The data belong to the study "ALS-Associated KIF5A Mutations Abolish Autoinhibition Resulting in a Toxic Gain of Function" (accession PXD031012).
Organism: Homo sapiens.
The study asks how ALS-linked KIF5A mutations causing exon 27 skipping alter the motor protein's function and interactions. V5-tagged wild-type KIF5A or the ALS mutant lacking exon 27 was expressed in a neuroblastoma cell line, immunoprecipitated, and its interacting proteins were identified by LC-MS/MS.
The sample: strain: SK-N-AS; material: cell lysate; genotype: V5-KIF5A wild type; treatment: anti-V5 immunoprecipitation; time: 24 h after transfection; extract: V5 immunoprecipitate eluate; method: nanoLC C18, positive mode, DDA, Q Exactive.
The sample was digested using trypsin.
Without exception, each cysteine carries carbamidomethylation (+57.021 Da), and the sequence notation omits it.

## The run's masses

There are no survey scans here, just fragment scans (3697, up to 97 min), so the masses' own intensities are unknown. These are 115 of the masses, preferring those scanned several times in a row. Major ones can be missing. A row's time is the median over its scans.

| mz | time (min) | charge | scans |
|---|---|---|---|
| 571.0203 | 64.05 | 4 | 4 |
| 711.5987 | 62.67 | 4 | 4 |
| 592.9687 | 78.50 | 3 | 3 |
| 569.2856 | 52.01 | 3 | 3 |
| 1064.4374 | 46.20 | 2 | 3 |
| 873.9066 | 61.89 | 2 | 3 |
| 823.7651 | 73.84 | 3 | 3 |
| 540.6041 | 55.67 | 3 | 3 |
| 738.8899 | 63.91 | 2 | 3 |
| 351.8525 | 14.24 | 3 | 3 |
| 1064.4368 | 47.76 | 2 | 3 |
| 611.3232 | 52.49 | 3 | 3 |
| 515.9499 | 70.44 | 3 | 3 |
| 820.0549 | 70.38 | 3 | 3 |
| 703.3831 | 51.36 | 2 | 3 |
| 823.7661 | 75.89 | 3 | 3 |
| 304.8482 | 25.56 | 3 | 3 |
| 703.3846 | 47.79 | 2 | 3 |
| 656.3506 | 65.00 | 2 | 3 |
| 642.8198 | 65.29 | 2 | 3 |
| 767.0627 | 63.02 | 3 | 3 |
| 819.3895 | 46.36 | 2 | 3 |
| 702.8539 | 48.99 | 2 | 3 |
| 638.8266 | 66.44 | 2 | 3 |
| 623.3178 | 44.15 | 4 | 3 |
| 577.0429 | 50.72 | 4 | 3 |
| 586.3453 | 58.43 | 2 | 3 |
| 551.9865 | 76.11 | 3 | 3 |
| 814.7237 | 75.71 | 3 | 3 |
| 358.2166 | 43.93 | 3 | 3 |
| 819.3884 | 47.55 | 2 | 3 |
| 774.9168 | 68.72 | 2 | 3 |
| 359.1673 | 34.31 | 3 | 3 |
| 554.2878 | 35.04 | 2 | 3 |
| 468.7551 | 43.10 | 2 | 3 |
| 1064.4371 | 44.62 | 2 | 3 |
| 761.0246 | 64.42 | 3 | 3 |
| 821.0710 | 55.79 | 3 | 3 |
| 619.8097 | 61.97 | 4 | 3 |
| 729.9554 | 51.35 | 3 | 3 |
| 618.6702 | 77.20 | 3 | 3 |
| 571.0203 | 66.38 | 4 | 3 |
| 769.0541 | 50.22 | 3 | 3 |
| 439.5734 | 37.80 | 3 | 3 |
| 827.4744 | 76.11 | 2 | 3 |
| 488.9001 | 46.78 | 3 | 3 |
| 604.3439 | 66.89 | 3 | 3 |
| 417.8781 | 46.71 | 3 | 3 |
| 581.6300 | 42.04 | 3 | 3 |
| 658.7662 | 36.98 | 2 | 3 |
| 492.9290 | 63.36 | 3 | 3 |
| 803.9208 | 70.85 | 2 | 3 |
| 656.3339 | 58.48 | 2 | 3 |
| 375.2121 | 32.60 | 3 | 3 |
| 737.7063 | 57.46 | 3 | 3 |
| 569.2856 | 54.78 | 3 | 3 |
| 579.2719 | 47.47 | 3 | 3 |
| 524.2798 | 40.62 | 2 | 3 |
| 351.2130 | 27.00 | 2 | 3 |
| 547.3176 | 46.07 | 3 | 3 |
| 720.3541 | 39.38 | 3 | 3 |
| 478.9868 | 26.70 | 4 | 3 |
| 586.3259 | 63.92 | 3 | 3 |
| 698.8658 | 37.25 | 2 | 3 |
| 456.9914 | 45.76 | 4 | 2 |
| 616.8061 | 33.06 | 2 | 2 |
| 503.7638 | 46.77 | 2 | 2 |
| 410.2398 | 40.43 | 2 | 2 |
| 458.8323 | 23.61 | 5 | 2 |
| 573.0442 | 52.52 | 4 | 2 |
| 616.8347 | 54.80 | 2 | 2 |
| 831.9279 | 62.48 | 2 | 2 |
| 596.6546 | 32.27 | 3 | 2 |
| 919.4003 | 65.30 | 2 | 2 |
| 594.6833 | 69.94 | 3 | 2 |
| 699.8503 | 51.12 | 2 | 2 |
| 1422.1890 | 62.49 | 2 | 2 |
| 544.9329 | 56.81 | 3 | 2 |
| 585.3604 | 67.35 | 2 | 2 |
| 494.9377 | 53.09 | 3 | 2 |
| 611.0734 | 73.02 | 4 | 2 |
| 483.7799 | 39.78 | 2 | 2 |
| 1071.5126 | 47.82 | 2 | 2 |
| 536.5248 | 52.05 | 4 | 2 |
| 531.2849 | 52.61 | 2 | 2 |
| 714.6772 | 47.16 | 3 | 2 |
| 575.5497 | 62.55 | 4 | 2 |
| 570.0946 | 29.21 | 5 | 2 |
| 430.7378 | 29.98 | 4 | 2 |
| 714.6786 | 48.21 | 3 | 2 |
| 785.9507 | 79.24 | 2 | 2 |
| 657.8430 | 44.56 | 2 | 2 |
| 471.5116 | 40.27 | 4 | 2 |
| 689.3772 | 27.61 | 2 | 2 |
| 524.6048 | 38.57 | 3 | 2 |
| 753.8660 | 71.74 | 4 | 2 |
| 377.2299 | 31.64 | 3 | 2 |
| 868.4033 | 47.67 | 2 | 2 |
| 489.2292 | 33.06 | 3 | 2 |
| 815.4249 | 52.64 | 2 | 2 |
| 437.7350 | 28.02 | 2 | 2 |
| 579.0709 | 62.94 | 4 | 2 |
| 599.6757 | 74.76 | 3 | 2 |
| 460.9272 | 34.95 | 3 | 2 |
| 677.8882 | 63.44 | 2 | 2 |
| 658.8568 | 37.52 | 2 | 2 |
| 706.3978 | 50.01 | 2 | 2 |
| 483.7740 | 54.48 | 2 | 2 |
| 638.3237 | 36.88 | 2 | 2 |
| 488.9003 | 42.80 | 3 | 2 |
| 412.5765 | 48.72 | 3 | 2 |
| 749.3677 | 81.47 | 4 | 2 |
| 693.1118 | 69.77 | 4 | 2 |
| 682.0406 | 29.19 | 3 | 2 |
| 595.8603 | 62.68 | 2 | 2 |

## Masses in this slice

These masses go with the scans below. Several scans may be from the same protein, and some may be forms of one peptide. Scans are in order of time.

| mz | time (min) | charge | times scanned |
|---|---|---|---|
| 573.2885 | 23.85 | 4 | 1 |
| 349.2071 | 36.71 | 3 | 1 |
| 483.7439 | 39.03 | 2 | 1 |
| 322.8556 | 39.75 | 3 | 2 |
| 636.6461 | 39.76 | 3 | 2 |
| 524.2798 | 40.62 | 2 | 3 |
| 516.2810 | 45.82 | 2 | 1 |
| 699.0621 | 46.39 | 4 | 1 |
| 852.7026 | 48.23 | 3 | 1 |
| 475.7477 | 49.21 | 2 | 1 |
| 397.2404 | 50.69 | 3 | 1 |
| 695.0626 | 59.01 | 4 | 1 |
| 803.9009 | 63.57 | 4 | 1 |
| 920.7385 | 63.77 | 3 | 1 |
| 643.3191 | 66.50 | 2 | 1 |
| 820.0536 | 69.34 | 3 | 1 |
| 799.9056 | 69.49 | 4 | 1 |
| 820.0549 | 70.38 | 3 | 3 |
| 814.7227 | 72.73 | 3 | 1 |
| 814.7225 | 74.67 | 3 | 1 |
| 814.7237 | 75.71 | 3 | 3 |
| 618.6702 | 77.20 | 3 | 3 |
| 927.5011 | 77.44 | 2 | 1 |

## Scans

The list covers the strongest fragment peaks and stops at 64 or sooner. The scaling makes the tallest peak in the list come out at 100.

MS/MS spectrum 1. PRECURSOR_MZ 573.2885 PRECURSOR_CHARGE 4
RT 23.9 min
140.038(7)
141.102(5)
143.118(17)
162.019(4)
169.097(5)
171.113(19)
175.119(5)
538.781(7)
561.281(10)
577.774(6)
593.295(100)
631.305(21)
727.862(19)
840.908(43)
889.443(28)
Annotated peaks: 175.119 -> y1 +R | 538.781 -> y9²⁺ | 727.862 -> y13²⁺ | 840.908 -> y15²⁺ +PE | 889.443 -> y16²⁺ +P | 593.295 -> y16³⁺ | 171.113 -> b2 +VA | 143.118 -> a2 | 141.102 -> int PA-CO | 169.097 -> int PA
Top candidate: VASSPAPPEGPSHPREPSTPHR, probability 90%
From: Citron Rho-interacting kinase (CIT, O14578)

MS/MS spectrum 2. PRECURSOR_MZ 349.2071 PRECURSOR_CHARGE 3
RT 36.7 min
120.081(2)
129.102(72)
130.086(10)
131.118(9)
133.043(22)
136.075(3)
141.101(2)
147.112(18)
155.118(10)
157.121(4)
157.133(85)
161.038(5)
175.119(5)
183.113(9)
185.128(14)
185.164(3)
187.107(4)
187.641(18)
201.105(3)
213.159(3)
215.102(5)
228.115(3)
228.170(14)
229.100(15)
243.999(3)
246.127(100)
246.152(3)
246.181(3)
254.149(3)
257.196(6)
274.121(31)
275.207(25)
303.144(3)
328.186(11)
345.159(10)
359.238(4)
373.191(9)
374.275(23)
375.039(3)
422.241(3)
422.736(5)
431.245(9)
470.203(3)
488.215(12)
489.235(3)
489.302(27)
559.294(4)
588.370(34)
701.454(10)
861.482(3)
Annotated peaks: 147.112 -> y1 +K | 275.207 -> y2 +K | 374.275 -> y3 +V | 187.641 -> y3²⁺ | 489.302 -> y4 +D | 588.370 -> y5 +V | 701.454 -> y6 +L | 861.482 -> y7 +C | 431.245 -> y7²⁺ | 185.128 -> b2 +AL | 345.159 -> b3 +C | 129.102 -> y1-H2O | 130.086 -> y1-NH3 | 257.196 -> y2-H2O | 422.241 -> y7-H2O²⁺ | 422.736 -> y7-NH3²⁺ | 157.133 -> a2 | 185.164 -> int LV-CO | 187.107 -> int VD-CO | 213.159 -> int LV | 215.102 -> int VD | 228.170 -> int VK | 246.127 -> int LC-CO | 274.121 -> int LC | 328.186 -> int LVD | 373.191 -> int CLV | 488.215 -> int CLVD | 133.043 -> Imm-C(cam)
Top candidate: ALCLVDVKK, probability 99%
From: Citron Rho-interacting kinase (CIT, O14578)

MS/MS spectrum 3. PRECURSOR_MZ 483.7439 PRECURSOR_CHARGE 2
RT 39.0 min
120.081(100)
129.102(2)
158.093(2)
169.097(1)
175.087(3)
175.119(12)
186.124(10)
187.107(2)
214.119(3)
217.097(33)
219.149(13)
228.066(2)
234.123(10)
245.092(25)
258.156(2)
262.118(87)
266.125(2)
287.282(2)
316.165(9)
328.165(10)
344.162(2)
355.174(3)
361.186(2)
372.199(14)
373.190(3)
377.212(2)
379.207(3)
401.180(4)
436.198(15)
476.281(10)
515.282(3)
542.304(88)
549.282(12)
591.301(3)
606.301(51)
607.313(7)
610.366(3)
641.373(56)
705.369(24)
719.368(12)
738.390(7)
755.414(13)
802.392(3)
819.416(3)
Annotated peaks: 175.119 -> y1 +R | 436.198 -> y3 +NM[Oxidation] | 549.282 -> y4 +L | 606.301 -> y5 +G | 705.369 -> y6 +V | 819.416 -> y7 +N | 262.118 -> b2 +FN | 361.186 -> b3 +V | 158.093 -> y1-NH3 | 258.156 -> y2-CH4SO | 372.199 -> y3-CH4SO | 542.304 -> y5-CH4SO | 641.373 -> y6-CH4SO | 755.414 -> y7-CH4SO | 802.392 -> y7-NH3 | 245.092 -> b2-NH3 | 344.162 -> b3-NH3 | 401.180 -> b4-NH3 | 234.123 -> a2 | 186.124 -> int NV-CO | 214.119 -> int NV | 120.081 -> Imm-F
Top candidate: FNVGLNM[Oxidation]R, probability 99%
From: Citron Rho-interacting kinase (CIT, O14578)

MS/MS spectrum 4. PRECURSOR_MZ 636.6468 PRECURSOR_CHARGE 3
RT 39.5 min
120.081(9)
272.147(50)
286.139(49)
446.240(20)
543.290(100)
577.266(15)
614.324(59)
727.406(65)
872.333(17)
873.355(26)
Annotated peaks: 446.240 -> y4 | 543.290 -> y5 +P | 272.147 -> y5²⁺ | 614.324 -> y6 +A | 727.406 -> y7 +L | 286.139 -> a3
Top candidate: SPEHQPSAM[Oxidation]SLLAPPSSR, probability 60%
From: Citron Rho-interacting kinase (CIT, O14578), if the peptide is right

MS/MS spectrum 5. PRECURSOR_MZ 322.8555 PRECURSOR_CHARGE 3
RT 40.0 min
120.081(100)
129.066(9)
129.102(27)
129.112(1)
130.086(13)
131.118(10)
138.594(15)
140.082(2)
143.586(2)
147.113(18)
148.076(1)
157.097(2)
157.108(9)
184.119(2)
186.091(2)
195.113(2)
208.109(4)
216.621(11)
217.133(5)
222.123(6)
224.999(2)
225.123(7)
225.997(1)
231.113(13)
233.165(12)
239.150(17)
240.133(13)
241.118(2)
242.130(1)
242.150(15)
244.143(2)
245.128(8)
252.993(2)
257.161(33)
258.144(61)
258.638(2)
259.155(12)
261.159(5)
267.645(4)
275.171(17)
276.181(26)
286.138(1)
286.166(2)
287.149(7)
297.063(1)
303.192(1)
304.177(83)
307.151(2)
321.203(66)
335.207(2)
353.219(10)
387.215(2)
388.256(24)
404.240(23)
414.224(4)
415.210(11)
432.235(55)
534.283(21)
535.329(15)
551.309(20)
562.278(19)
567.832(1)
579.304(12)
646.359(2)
Annotated peaks: 147.113 -> y1 +K | 275.171 -> y2 +Q | 388.256 -> y3 +L | 535.329 -> y4 +F | 304.177 -> b2 +RF | 432.235 -> b3 +Q | 216.621 -> b3²⁺ | 579.304 -> b4 +F | 129.102 -> y1-H2O | 130.086 -> y1-NH3 | 257.161 -> y2-H2O | 258.144 -> y2-NH3 | 646.359 -> y5-NH3 | 286.166 -> b2-H2O | 287.149 -> b2-NH3 | 143.586 -> b2-H2O²⁺ | 414.224 -> b3-H2O | 415.210 -> b3-NH3 | 208.109 -> b3-NH3²⁺ | 562.278 -> b4-NH3 | 129.112 -> a1 | 276.181 -> a2 | 404.240 -> a3 | 551.309 -> a4 | 233.165 -> int FL-CO | 242.150 -> int LQ | 261.159 -> int FL | 120.081 -> Imm-F
Top candidate: RFQFLQK, probability 99%
From: pre-rRNA 2'-O-ribose RNA methyltransferase FTSJ3 (FTSJ3, Q8IY81)

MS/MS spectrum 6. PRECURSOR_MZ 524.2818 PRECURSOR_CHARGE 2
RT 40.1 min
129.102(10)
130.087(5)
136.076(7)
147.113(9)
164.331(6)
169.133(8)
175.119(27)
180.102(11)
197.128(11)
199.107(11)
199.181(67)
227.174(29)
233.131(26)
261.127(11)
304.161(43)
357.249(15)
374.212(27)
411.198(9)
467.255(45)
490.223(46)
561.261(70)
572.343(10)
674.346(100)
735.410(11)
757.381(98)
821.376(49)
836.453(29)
Annotated peaks: 175.119 -> y1 +R | 304.161 -> y2 +E | 490.223 -> y4 +GE | 561.261 -> y5 +A | 674.346 -> y6 +I | 821.376 -> y7 +M[Oxidation] | 411.198 -> y7²⁺ | 227.174 -> b2 +LL | 374.212 -> b3 +M[Oxidation] | 757.381 -> y7-CH4SO | 199.181 -> a2 | 233.131 -> int LM[Oxidation]-CO | 261.127 -> int LM[Oxidation]
Top candidate: LLM[Oxidation]IAGEER, probability 90%
From: Citron Rho-interacting kinase (CIT, O14578)

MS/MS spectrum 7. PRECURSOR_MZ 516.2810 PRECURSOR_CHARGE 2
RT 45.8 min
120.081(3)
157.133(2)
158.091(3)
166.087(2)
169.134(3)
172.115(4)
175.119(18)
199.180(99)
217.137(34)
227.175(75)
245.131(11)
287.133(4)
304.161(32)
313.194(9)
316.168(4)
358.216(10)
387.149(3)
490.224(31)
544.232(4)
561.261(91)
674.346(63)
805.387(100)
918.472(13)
Relative to scan 6, this peptide measures about 16.00 Da lighter. Shared peaks include that scan's b2, y1, y2, y4, y5 and y6. Moved by the same mass: scan 6's b3 to 358.216, y7 to 805.387.
Annotated peaks: 175.119 -> y1 +R | 304.161 -> y2 +E | 490.224 -> y4 +GE | 561.261 -> y5 +A | 674.346 -> y6 +I | 805.387 -> y7 +M | 918.472 -> y8 +L | 227.175 -> b2 +LL | 358.216 -> b3 +M | 158.091 -> y1-NH3 | 287.133 -> y2-NH3 | 544.232 -> y5-NH3 | 199.180 -> a2 | 217.137 -> int LM-CO | 245.131 -> int LM | 316.168 -> int MIA | 387.149 -> int AGEE
Top candidate: LLMIAGEER, probability 99%
From: Citron Rho-interacting kinase (CIT, O14578)

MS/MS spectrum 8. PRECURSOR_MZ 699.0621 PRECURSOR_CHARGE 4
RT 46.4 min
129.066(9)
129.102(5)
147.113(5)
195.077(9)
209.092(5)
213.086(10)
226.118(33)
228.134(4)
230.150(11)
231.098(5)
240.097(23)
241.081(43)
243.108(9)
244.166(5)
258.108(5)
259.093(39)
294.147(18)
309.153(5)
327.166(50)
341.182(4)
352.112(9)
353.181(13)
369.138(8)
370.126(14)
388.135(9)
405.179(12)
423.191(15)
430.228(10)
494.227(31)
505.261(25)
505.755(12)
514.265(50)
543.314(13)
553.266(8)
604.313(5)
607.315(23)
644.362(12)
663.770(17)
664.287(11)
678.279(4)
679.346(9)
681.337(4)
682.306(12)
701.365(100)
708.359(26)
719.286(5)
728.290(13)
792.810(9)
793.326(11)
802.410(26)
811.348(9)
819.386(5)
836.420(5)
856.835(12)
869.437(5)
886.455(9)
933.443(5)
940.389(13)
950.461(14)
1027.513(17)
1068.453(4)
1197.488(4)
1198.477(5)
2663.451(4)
Annotated peaks: 147.113 -> y1 +K | 294.147 -> y2 +M[Oxidation] | 423.191 -> y3 +E | 494.227 -> y4 +A | 607.315 -> y5 +L | 708.359 -> y6 +T | 836.420 -> y7 +Q | 950.461 -> y8 +N | 226.118 -> b2 +QP | 129.102 -> y1-H2O | 230.150 -> y2-CH4SO | 405.179 -> y3-H2O | 430.228 -> y4-CH4SO | 543.314 -> y5-CH4SO | 644.362 -> y6-CH4SO | 819.386 -> y7-NH3 | 933.443 -> y8-NH3 | 209.092 -> b2-NH3 | 553.266 -> b5-NH3 | 682.306 -> b6-NH3 | 811.348 -> b7-NH3 | 940.389 -> b8-NH3 | 1068.453 -> b9-H2O | 1197.488 -> b10-H2O | 1198.477 -> b10-NH3 | 663.770 -> b11-H2O²⁺ | 728.290 -> b12-H2O²⁺ | 792.810 -> b13-H2O²⁺ | 856.835 -> b14-H2O²⁺ | 370.126 -> int EEE-H2O | 388.135 -> int EEE
Top candidate: QPSKEEEEEEEEEQLNQTLAEM[Oxidation]K, probability 90%
From: pre-rRNA 2'-O-ribose RNA methyltransferase FTSJ3 (FTSJ3, Q8IY81)

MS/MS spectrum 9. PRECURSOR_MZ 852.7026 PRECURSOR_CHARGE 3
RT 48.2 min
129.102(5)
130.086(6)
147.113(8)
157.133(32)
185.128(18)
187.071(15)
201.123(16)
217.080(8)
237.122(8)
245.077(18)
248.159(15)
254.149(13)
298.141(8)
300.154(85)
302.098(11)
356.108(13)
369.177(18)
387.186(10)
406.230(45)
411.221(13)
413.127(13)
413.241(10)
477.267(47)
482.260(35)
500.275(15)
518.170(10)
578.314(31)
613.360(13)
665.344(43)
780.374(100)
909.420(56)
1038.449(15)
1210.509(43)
Annotated peaks: 147.113 -> y1 +K | 248.159 -> y2 +T | 406.230 -> y4 +GT | 477.267 -> y5 +A | 578.314 -> y6 +T | 665.344 -> y7 +S | 780.374 -> y8 +D | 909.420 -> y9 +E | 1038.449 -> y10 +E | 1210.509 -> y12 +GD | 185.128 -> b2 +AL | 300.154 -> b3 +D | 413.241 -> b4 +I | 500.275 -> b5 +S | 613.360 -> b6 +L | 129.102 -> y1-H2O | 130.086 -> y1-NH3 | 482.260 -> b5-H2O | 157.133 -> a2 | 187.071 -> int GE | 201.123 -> int IS | 217.080 -> int ED-CO | 245.077 -> int ED | 302.098 -> int DEG
Top candidate: ALDISLSSGEEDEGDEEDSTAGTTK, probability 99%
From: pre-rRNA 2'-O-ribose RNA methyltransferase FTSJ3 (FTSJ3, Q8IY81)

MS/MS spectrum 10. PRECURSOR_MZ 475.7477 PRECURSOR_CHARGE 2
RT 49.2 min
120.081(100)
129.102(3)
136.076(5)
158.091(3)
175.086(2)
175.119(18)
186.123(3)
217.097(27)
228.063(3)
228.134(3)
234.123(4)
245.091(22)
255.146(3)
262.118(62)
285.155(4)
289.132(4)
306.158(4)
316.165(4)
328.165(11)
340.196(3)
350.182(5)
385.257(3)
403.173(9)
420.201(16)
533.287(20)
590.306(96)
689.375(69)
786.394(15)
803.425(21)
Relative to scan 3, the neutral mass is about 15.99 Da lighter. Recurring here: that scan's b2 and y1. Shifted by that mass: that scan's y3 to 420.201, y4 to 533.287, y5 to 590.306, y6 to 689.375, y7 to 803.425.
Annotated peaks: 175.119 -> y1 +R | 306.158 -> y2 +M | 420.201 -> y3 +N | 533.287 -> y4 +L | 590.306 -> y5 +G | 689.375 -> y6 +V | 803.425 -> y7 +N | 262.118 -> b2 +FN | 158.091 -> y1-NH3 | 289.132 -> y2-NH3 | 403.173 -> y3-NH3 | 786.394 -> y7-NH3 | 245.091 -> b2-NH3 | 234.123 -> a2 | 228.134 -> int LN | 285.155 -> int GLN | 120.081 -> Imm-F
Top candidate: FNVGLNMR, probability 99%
From: Citron Rho-interacting kinase (CIT, O14578)

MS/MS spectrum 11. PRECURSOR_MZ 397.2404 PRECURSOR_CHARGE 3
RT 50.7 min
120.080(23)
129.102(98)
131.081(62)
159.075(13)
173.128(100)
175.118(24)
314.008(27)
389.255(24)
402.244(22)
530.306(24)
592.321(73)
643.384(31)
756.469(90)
Annotated peaks: 175.118 -> y1 +R | 402.244 -> y3 +LN | 530.306 -> y4 +Q | 643.384 -> y5 +I | 756.469 -> y6 +L | 159.075 -> b2 +SA | 131.081 -> a2 | 389.255 -> int FKL | 120.080 -> Imm-F
Top candidate: SAFKLIQLNR, probability 99%
From: pre-rRNA 2'-O-ribose RNA methyltransferase FTSJ3 (FTSJ3, Q8IY81)

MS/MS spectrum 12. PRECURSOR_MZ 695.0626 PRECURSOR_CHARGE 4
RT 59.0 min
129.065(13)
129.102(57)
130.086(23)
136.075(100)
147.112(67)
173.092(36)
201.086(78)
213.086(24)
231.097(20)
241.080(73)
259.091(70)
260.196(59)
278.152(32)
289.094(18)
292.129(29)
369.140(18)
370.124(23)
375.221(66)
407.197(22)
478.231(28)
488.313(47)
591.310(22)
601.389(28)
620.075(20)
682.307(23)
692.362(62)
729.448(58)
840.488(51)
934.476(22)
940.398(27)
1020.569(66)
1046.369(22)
Against scan 8, the neutral mass is about 16.00 Da lighter. The peaks in common include scan 8's y1. Shifted by that mass: scan 8's y2 to 278.152, y3 to 407.197, y4 to 478.231, y5 to 591.310, y6 to 692.362.
Annotated peaks: 147.112 -> y1 +K | 278.152 -> y2 +M | 407.197 -> y3 +E | 478.231 -> y4 +A | 591.310 -> y5 +L | 692.362 -> y6 +T | 129.102 -> y1-H2O | 130.086 -> y1-NH3 | 682.307 -> b6-NH3
Top candidate: QPSKEEEEEEEEEQLNQTLAEMK, probability 90%
From: pre-rRNA 2'-O-ribose RNA methyltransferase FTSJ3 (FTSJ3, Q8IY81)

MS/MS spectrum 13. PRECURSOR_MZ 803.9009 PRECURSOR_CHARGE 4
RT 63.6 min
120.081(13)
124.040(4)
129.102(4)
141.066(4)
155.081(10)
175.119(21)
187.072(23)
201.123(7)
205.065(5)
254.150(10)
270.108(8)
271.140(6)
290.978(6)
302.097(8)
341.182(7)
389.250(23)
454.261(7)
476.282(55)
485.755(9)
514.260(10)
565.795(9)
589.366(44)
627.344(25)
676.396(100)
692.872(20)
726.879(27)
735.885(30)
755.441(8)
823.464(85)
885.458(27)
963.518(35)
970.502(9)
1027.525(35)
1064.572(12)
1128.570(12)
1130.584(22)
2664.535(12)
Annotated peaks: 175.119 -> y1 +R | 389.250 -> y3 +TI | 476.282 -> y4 +S | 589.366 -> y5 +L | 676.396 -> y6 +S | 823.464 -> y7 +F | 970.502 -> y8 +M[Oxidation] | 485.755 -> y8²⁺ | 1027.525 -> y9 +G | 1128.570 -> y10 +T | 514.260 -> b4 | 627.344 -> b5 +L | 755.441 -> b6 +K | 1130.584 -> b9 +M[Oxidation]DL | 565.795 -> b9²⁺ | 735.885 -> b13²⁺ | 885.458 -> b16²⁺ +IAD | 963.518 -> y9-CH4SO | 1064.572 -> y10-CH4SO | 726.879 -> b13-H2O²⁺ | 155.081 -> int PG | 187.072 -> int AD | 201.123 -> int SI | 205.065 -> int GM[Oxidation] | 254.150 -> int PGV | 302.097 -> int DEG | 341.182 -> int PGVS | 120.081 -> Imm-F
Top candidate: ERVELKM[Oxidation]DLPGVSIADEGETGM[Oxidation]FSLSTIR, probability 99%
From: pre-rRNA 2'-O-ribose RNA methyltransferase FTSJ3 (FTSJ3, Q8IY81)

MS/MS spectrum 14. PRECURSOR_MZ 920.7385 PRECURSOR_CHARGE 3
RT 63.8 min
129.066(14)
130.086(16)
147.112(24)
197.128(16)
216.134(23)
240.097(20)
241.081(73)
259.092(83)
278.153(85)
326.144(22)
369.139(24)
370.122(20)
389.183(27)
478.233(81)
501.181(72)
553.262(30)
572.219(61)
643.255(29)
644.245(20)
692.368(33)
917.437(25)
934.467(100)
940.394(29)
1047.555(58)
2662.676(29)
Compared with scan 12, the neutral mass is about 17.03 Da lighter. Recurring here: scan 12's y1, y2, y4 and y6.
Annotated peaks: 147.112 -> y1 +K | 278.153 -> y2 +M | 478.233 -> y4 +AE | 692.368 -> y6 +TL | 934.467 -> y8 +NQ | 1047.555 -> y9 +L | 553.262 -> b5 | 940.394 -> b8 +EEE | 130.086 -> y1-NH3 | 389.183 -> y3-H2O | 917.437 -> y8-NH3 | 216.134 -> int SK | 241.081 -> int EE-H2O | 259.092 -> int EE
Top candidate: [Gln->pyro-Glu]-QPSKEEEEEEEEEQLNQTLAEMK, probability 90%
From: pre-rRNA 2'-O-ribose RNA methyltransferase FTSJ3 (FTSJ3, Q8IY81)

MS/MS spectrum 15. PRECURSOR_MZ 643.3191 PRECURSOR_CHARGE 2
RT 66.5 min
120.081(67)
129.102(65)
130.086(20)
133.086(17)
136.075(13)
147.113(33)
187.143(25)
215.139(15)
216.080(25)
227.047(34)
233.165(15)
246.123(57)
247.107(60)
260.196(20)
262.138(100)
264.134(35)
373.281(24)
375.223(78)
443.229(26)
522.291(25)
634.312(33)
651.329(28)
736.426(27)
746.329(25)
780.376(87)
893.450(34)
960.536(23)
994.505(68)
Annotated peaks: 147.113 -> y1 +K | 262.138 -> y2 +D | 375.223 -> y3 +L | 522.291 -> y4 +F | 651.329 -> y5 +E | 780.376 -> y6 +E | 893.450 -> y7 +L | 994.505 -> y8 +T | 129.102 -> y1-H2O | 130.086 -> y1-NH3 | 746.329 -> b6-H2O | 264.134 -> a2 | 634.312 -> parent-H2O²⁺ | 187.143 -> int TL-CO | 215.139 -> int TL | 120.081 -> Imm-F | 136.075 -> Imm-Y
Top candidate: QYTLEEFLDK, probability 99%
From: Citron Rho-interacting kinase (CIT, O14578)

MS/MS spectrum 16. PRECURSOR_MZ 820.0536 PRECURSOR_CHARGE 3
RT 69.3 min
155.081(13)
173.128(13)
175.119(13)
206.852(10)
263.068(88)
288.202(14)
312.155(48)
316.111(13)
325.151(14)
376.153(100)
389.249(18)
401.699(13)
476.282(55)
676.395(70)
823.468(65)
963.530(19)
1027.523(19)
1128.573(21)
Against scan 13, the neutral mass is about 754.44 Da lighter. Shared peaks include that scan's y1, y3, y4, y6, y7, y9 and y10. Shifted by that mass: that scan's b9 to 376.153 (b3 here).
Annotated peaks: 175.119 -> y1 +R | 288.202 -> y2 +I | 389.249 -> y3 +T | 476.282 -> y4 +S | 676.395 -> y6 +SL | 823.468 -> y7 +F | 1027.523 -> y9 +GM[Oxidation] | 1128.573 -> y10 +T | 263.068 -> b2 +M[Oxidation]D | 376.153 -> b3 +L | 963.530 -> y9-CH4SO | 312.155 -> b3-CH4SO | 155.081 -> int PG | 316.111 -> int ADE
Top candidate: M[Oxidation]DLPGVSIADEGETGM[Oxidation]FSLSTIR, probability 90%
From: pre-rRNA 2'-O-ribose RNA methyltransferase FTSJ3 (FTSJ3, Q8IY81)

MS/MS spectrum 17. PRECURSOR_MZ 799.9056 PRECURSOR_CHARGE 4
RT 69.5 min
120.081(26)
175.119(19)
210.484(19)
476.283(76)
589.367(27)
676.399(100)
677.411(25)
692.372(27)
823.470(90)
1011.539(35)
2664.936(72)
Compared with scan 13, this peptide measures about 15.98 Da lighter. Shared peaks include that scan's y1, y4, y5, y6 and y7. Moved by the same mass: scan 13's y9 to 1011.539.
Annotated peaks: 175.119 -> y1 +R | 476.283 -> y4 +STI | 589.367 -> y5 +L | 676.399 -> y6 +S | 823.470 -> y7 +F | 1011.539 -> y9 +GM | 692.372 -> b12²⁺ | 120.081 -> Imm-F
Top candidate: ERVELKM[Oxidation]DLPGVSIADEGETGMFSLSTIR, probability 85%
From: pre-rRNA 2'-O-ribose RNA methyltransferase FTSJ3 (FTSJ3, Q8IY81)

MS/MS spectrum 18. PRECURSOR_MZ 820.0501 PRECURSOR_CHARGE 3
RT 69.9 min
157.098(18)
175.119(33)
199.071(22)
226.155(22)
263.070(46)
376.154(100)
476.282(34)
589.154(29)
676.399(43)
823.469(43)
The same precursor as scan 16. Recurring here: that scan's b2, b3, y1, y4, y6 and y7.
Annotated peaks: 175.119 -> y1 +R | 476.282 -> y4 +STI | 676.399 -> y6 +SL | 823.469 -> y7 +F | 263.070 -> b2 +M[Oxidation]D | 376.154 -> b3 +L | 199.071 -> b2-CH4SO | 157.098 -> int GV
Top candidate: M[Oxidation]DLPGVSIADEGETGM[Oxidation]FSLSTIR, probability 85%
From: pre-rRNA 2'-O-ribose RNA methyltransferase FTSJ3 (FTSJ3, Q8IY81)

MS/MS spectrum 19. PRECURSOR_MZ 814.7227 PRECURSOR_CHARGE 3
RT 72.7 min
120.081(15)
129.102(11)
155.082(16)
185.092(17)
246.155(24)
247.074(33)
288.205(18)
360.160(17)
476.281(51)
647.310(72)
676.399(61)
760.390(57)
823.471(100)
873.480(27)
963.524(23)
Against scan 18, the neutral mass is about 15.98 Da lighter. Recurring here: that scan's y4, y6 and y7.
Annotated peaks: 288.205 -> y2 +IR | 476.281 -> y4 +ST | 676.399 -> y6 +SL | 823.471 -> y7 +F | 247.074 -> b2 +MD | 360.160 -> b3 +L | 963.524 -> y9-CH4SO | 155.082 -> int PG | 120.081 -> Imm-F
Top candidate: MDLPGVSIADEGETGM[Oxidation]FSLSTIR, probability 85%
From: pre-rRNA 2'-O-ribose RNA methyltransferase FTSJ3 (FTSJ3, Q8IY81)

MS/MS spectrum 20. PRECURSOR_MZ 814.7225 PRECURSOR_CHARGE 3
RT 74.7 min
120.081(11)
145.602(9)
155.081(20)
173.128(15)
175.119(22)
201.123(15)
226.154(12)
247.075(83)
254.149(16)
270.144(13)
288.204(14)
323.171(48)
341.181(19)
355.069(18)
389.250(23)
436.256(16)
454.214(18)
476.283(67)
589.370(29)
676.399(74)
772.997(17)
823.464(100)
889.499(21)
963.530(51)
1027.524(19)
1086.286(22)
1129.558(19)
Same precursor as scan 19, but 2 min later. The peaks in common include scan 19's b2, y2, y4, y6 and y7.
Annotated peaks: 175.119 -> y1 +R | 288.204 -> y2 +I | 389.250 -> y3 +T | 476.283 -> y4 +S | 589.370 -> y5 +L | 676.399 -> y6 +S | 823.464 -> y7 +F | 1027.524 -> y9 +GM[Oxidation] | 247.075 -> b2 +MD | 963.530 -> y9-CH4SO | 155.081 -> int PG | 173.128 -> int SI-CO | 201.123 -> int SI | 254.149 -> int PGV | 341.181 -> int PGVS | 120.081 -> Imm-F
Top candidate: MDLPGVSIADEGETGM[Oxidation]FSLSTIR, probability 90%
From: pre-rRNA 2'-O-ribose RNA methyltransferase FTSJ3 (FTSJ3, Q8IY81)

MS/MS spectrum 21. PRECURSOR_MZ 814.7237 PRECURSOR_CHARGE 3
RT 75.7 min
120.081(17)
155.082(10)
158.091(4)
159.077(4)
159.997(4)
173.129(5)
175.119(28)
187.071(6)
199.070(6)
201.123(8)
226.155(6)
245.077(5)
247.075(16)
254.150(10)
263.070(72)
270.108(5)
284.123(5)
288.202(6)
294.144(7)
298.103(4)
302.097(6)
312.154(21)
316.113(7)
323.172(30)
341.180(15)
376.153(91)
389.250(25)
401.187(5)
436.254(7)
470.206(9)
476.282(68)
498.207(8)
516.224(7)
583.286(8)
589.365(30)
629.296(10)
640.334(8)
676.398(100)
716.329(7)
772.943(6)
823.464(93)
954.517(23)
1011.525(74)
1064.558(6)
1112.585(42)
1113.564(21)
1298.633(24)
Same precursor as scan 19, but 3 min later. A modification may sit on another residue here, which would move the fragments between the two sites. The peaks in common include scan 19's y2, y4, y6 and y7.
Annotated peaks: 175.119 -> y1 +R | 288.202 -> y2 +I | 389.250 -> y3 +T | 476.282 -> y4 +S | 589.365 -> y5 +L | 676.398 -> y6 +S | 823.464 -> y7 +F | 1011.525 -> y9 +GM | 1112.585 -> y10 +T | 1298.633 -> y12 +GE | 263.070 -> b2 +M[Oxidation]D | 376.153 -> b3 +L | 629.296 -> b6 +PGV | 716.329 -> b7 +S | 158.091 -> y1-NH3 | 199.070 -> b2-CH4SO | 312.154 -> b3-CH4SO | 155.082 -> int PG | 159.077 -> int TG | 173.129 -> int SI-CO | 187.071 -> int AD | 201.123 -> int SI | 245.077 -> int DE | 254.150 -> int PGV | 298.103 -> int ADE-H2O | 302.097 -> int DEG | 316.113 -> int ADE | 341.180 -> int PGVS | 120.081 -> Imm-F
Top candidate: M[Oxidation]DLPGVSIADEGETGMFSLSTIR, probability 99%
From: pre-rRNA 2'-O-ribose RNA methyltransferase FTSJ3 (FTSJ3, Q8IY81)

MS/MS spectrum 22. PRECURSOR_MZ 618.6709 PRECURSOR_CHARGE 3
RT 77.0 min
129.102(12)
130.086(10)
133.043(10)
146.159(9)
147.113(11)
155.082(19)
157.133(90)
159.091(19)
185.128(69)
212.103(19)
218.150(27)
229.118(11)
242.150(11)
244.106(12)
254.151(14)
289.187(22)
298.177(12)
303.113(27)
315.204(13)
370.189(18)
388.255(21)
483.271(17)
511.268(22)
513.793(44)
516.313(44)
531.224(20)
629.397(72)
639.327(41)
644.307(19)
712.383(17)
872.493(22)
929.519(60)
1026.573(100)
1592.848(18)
Annotated peaks: 147.113 -> y1 +K | 218.150 -> y2 +A | 289.187 -> y3 +A | 388.255 -> y4 +V | 516.313 -> y5 +Q | 629.397 -> y6 +L | 315.204 -> y6²⁺ | 872.493 -> y8 +GW | 929.519 -> y9 +G | 1026.573 -> y10 +P | 513.793 -> y10²⁺ | 185.128 -> b2 +AL | 129.102 -> y1-H2O | 130.086 -> y1-NH3 | 157.133 -> a2 | 155.082 -> int PG | 212.103 -> int PGG | 229.118 -> int LD | 242.150 -> int LQ | 244.106 -> int GW | 303.113 -> int CAA | 511.268 -> int PGGWL | 639.327 -> int PGGWLQ | 133.043 -> Imm-C(cam) | 159.091 -> Imm-W
Top candidate: ALLDLCAAPGGWLQVAAK, probability 99%
From: pre-rRNA 2'-O-ribose RNA methyltransferase FTSJ3 (FTSJ3, Q8IY81)

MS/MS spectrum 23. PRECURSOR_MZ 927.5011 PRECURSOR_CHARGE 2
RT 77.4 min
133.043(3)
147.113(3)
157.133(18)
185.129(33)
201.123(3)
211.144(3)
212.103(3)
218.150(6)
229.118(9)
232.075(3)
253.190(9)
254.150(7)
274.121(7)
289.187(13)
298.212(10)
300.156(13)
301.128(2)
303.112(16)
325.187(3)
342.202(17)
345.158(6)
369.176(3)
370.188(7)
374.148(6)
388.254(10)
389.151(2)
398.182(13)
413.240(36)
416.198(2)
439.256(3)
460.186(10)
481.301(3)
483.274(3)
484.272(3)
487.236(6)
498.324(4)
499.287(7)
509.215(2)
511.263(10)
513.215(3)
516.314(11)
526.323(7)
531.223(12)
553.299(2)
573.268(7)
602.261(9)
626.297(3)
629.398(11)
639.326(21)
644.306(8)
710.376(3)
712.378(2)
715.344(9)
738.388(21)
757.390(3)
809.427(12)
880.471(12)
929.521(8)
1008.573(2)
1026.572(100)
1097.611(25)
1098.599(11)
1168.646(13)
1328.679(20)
The same neutral mass as scan 22, at another charge and at about the same time. The peaks in common include that scan's y1, y2, y3, y4, y5, y6, y9 and y10.
Annotated peaks: 147.113 -> y1 +K | 218.150 -> y2 +A | 289.187 -> y3 +A | 388.254 -> y4 +V | 516.314 -> y5 +Q | 629.398 -> y6 +L | 929.521 -> y9 +GGW | 1026.572 -> y10 +P | 1097.611 -> y11 +A | 1168.646 -> y12 +A | 1328.679 -> y13 +C | 185.129 -> b2 +AL | 298.212 -> b3 +L | 413.240 -> b4 +D | 526.323 -> b5 +L | 757.390 -> b7 +CA | 201.123 -> y2-NH3 | 499.287 -> y5-NH3 | 157.133 -> a2 | 212.103 -> int PGG | 229.118 -> int LD | 232.075 -> int CA | 274.121 -> int LC | 301.128 -> int GGW | 303.112 -> int CAA | 342.202 -> int LLD | 345.158 -> int LCA | 389.151 -> int DLC | 398.182 -> int PGGW | 416.198 -> int LCAA | 460.186 -> int DLCA | 511.263 -> int PGGWL | 639.326 -> int PGGWLQ | 133.043 -> Imm-C(cam)
Top candidate: ALLDLCAAPGGWLQVAAK, probability 99%
From: pre-rRNA 2'-O-ribose RNA methyltransferase FTSJ3 (FTSJ3, Q8IY81)

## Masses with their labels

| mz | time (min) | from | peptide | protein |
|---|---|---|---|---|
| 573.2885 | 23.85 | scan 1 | VASSPAPPEGPSHPREPSTPHR | CIT |
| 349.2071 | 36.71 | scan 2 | ALCLVDVKK | CIT |
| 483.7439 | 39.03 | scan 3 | FNVGLNM[Oxidation]R | CIT |
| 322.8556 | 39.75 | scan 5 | RFQFLQK | FTSJ3 |
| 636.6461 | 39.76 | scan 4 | SPEHQPSAM[Oxidation]SLLAPPSSR (uncertain) | CIT, if the peptide is right |
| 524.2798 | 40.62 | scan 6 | LLM[Oxidation]IAGEER | CIT |
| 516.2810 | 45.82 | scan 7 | LLMIAGEER | CIT |
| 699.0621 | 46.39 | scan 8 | QPSKEEEEEEEEEQLNQTLAEM[Oxidation]K | FTSJ3 |
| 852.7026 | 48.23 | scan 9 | ALDISLSSGEEDEGDEEDSTAGTTK | FTSJ3 |
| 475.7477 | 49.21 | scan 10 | FNVGLNMR | CIT |
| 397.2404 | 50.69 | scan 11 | SAFKLIQLNR | FTSJ3 |
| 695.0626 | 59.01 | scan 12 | QPSKEEEEEEEEEQLNQTLAEMK | FTSJ3 |
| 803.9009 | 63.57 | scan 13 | ERVELKM[Oxidation]DLPGVSIADEGETGM[Oxidation]FSLSTIR | FTSJ3 |
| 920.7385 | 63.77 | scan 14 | [Gln->pyro-Glu]-QPSKEEEEEEEEEQLNQTLAEMK | FTSJ3 |
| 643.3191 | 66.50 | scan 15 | QYTLEEFLDK | CIT |
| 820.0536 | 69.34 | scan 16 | M[Oxidation]DLPGVSIADEGETGM[Oxidation]FSLSTIR | FTSJ3 |
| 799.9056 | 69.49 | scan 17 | ERVELKM[Oxidation]DLPGVSIADEGETGMFSLSTIR | FTSJ3 |
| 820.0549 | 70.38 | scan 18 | M[Oxidation]DLPGVSIADEGETGM[Oxidation]FSLSTIR | FTSJ3 |
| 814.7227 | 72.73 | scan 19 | MDLPGVSIADEGETGM[Oxidation]FSLSTIR | FTSJ3 |
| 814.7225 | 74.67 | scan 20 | MDLPGVSIADEGETGM[Oxidation]FSLSTIR | FTSJ3 |
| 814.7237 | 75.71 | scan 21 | M[Oxidation]DLPGVSIADEGETGMFSLSTIR | FTSJ3 |
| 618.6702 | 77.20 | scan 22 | ALLDLCAAPGGWLQVAAK | FTSJ3 |
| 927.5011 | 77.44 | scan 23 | ALLDLCAAPGGWLQVAAK | FTSJ3 |

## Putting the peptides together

- Scans 1, 2, 3, 6, 7, 10 and 15: 5 peptides of Citron Rho-interacting kinase (CIT, O14578). These scans cover residues 1365-1372, 1644-1661, 1758-1767 and 1937-1958 of its 2027 residues. Scan 4 may belong here too.
- Scans 5, 8, 9, 11, 12, 13, 14, 16, 17, 18, 19, 20, 21, 22 and 23: 7 peptides of pre-rRNA 2'-O-ribose RNA methyltransferase FTSJ3 (FTSJ3, Q8IY81). These scans cover residues 28-44, 47-64, 329-376 and 399-427 of its 847 residues.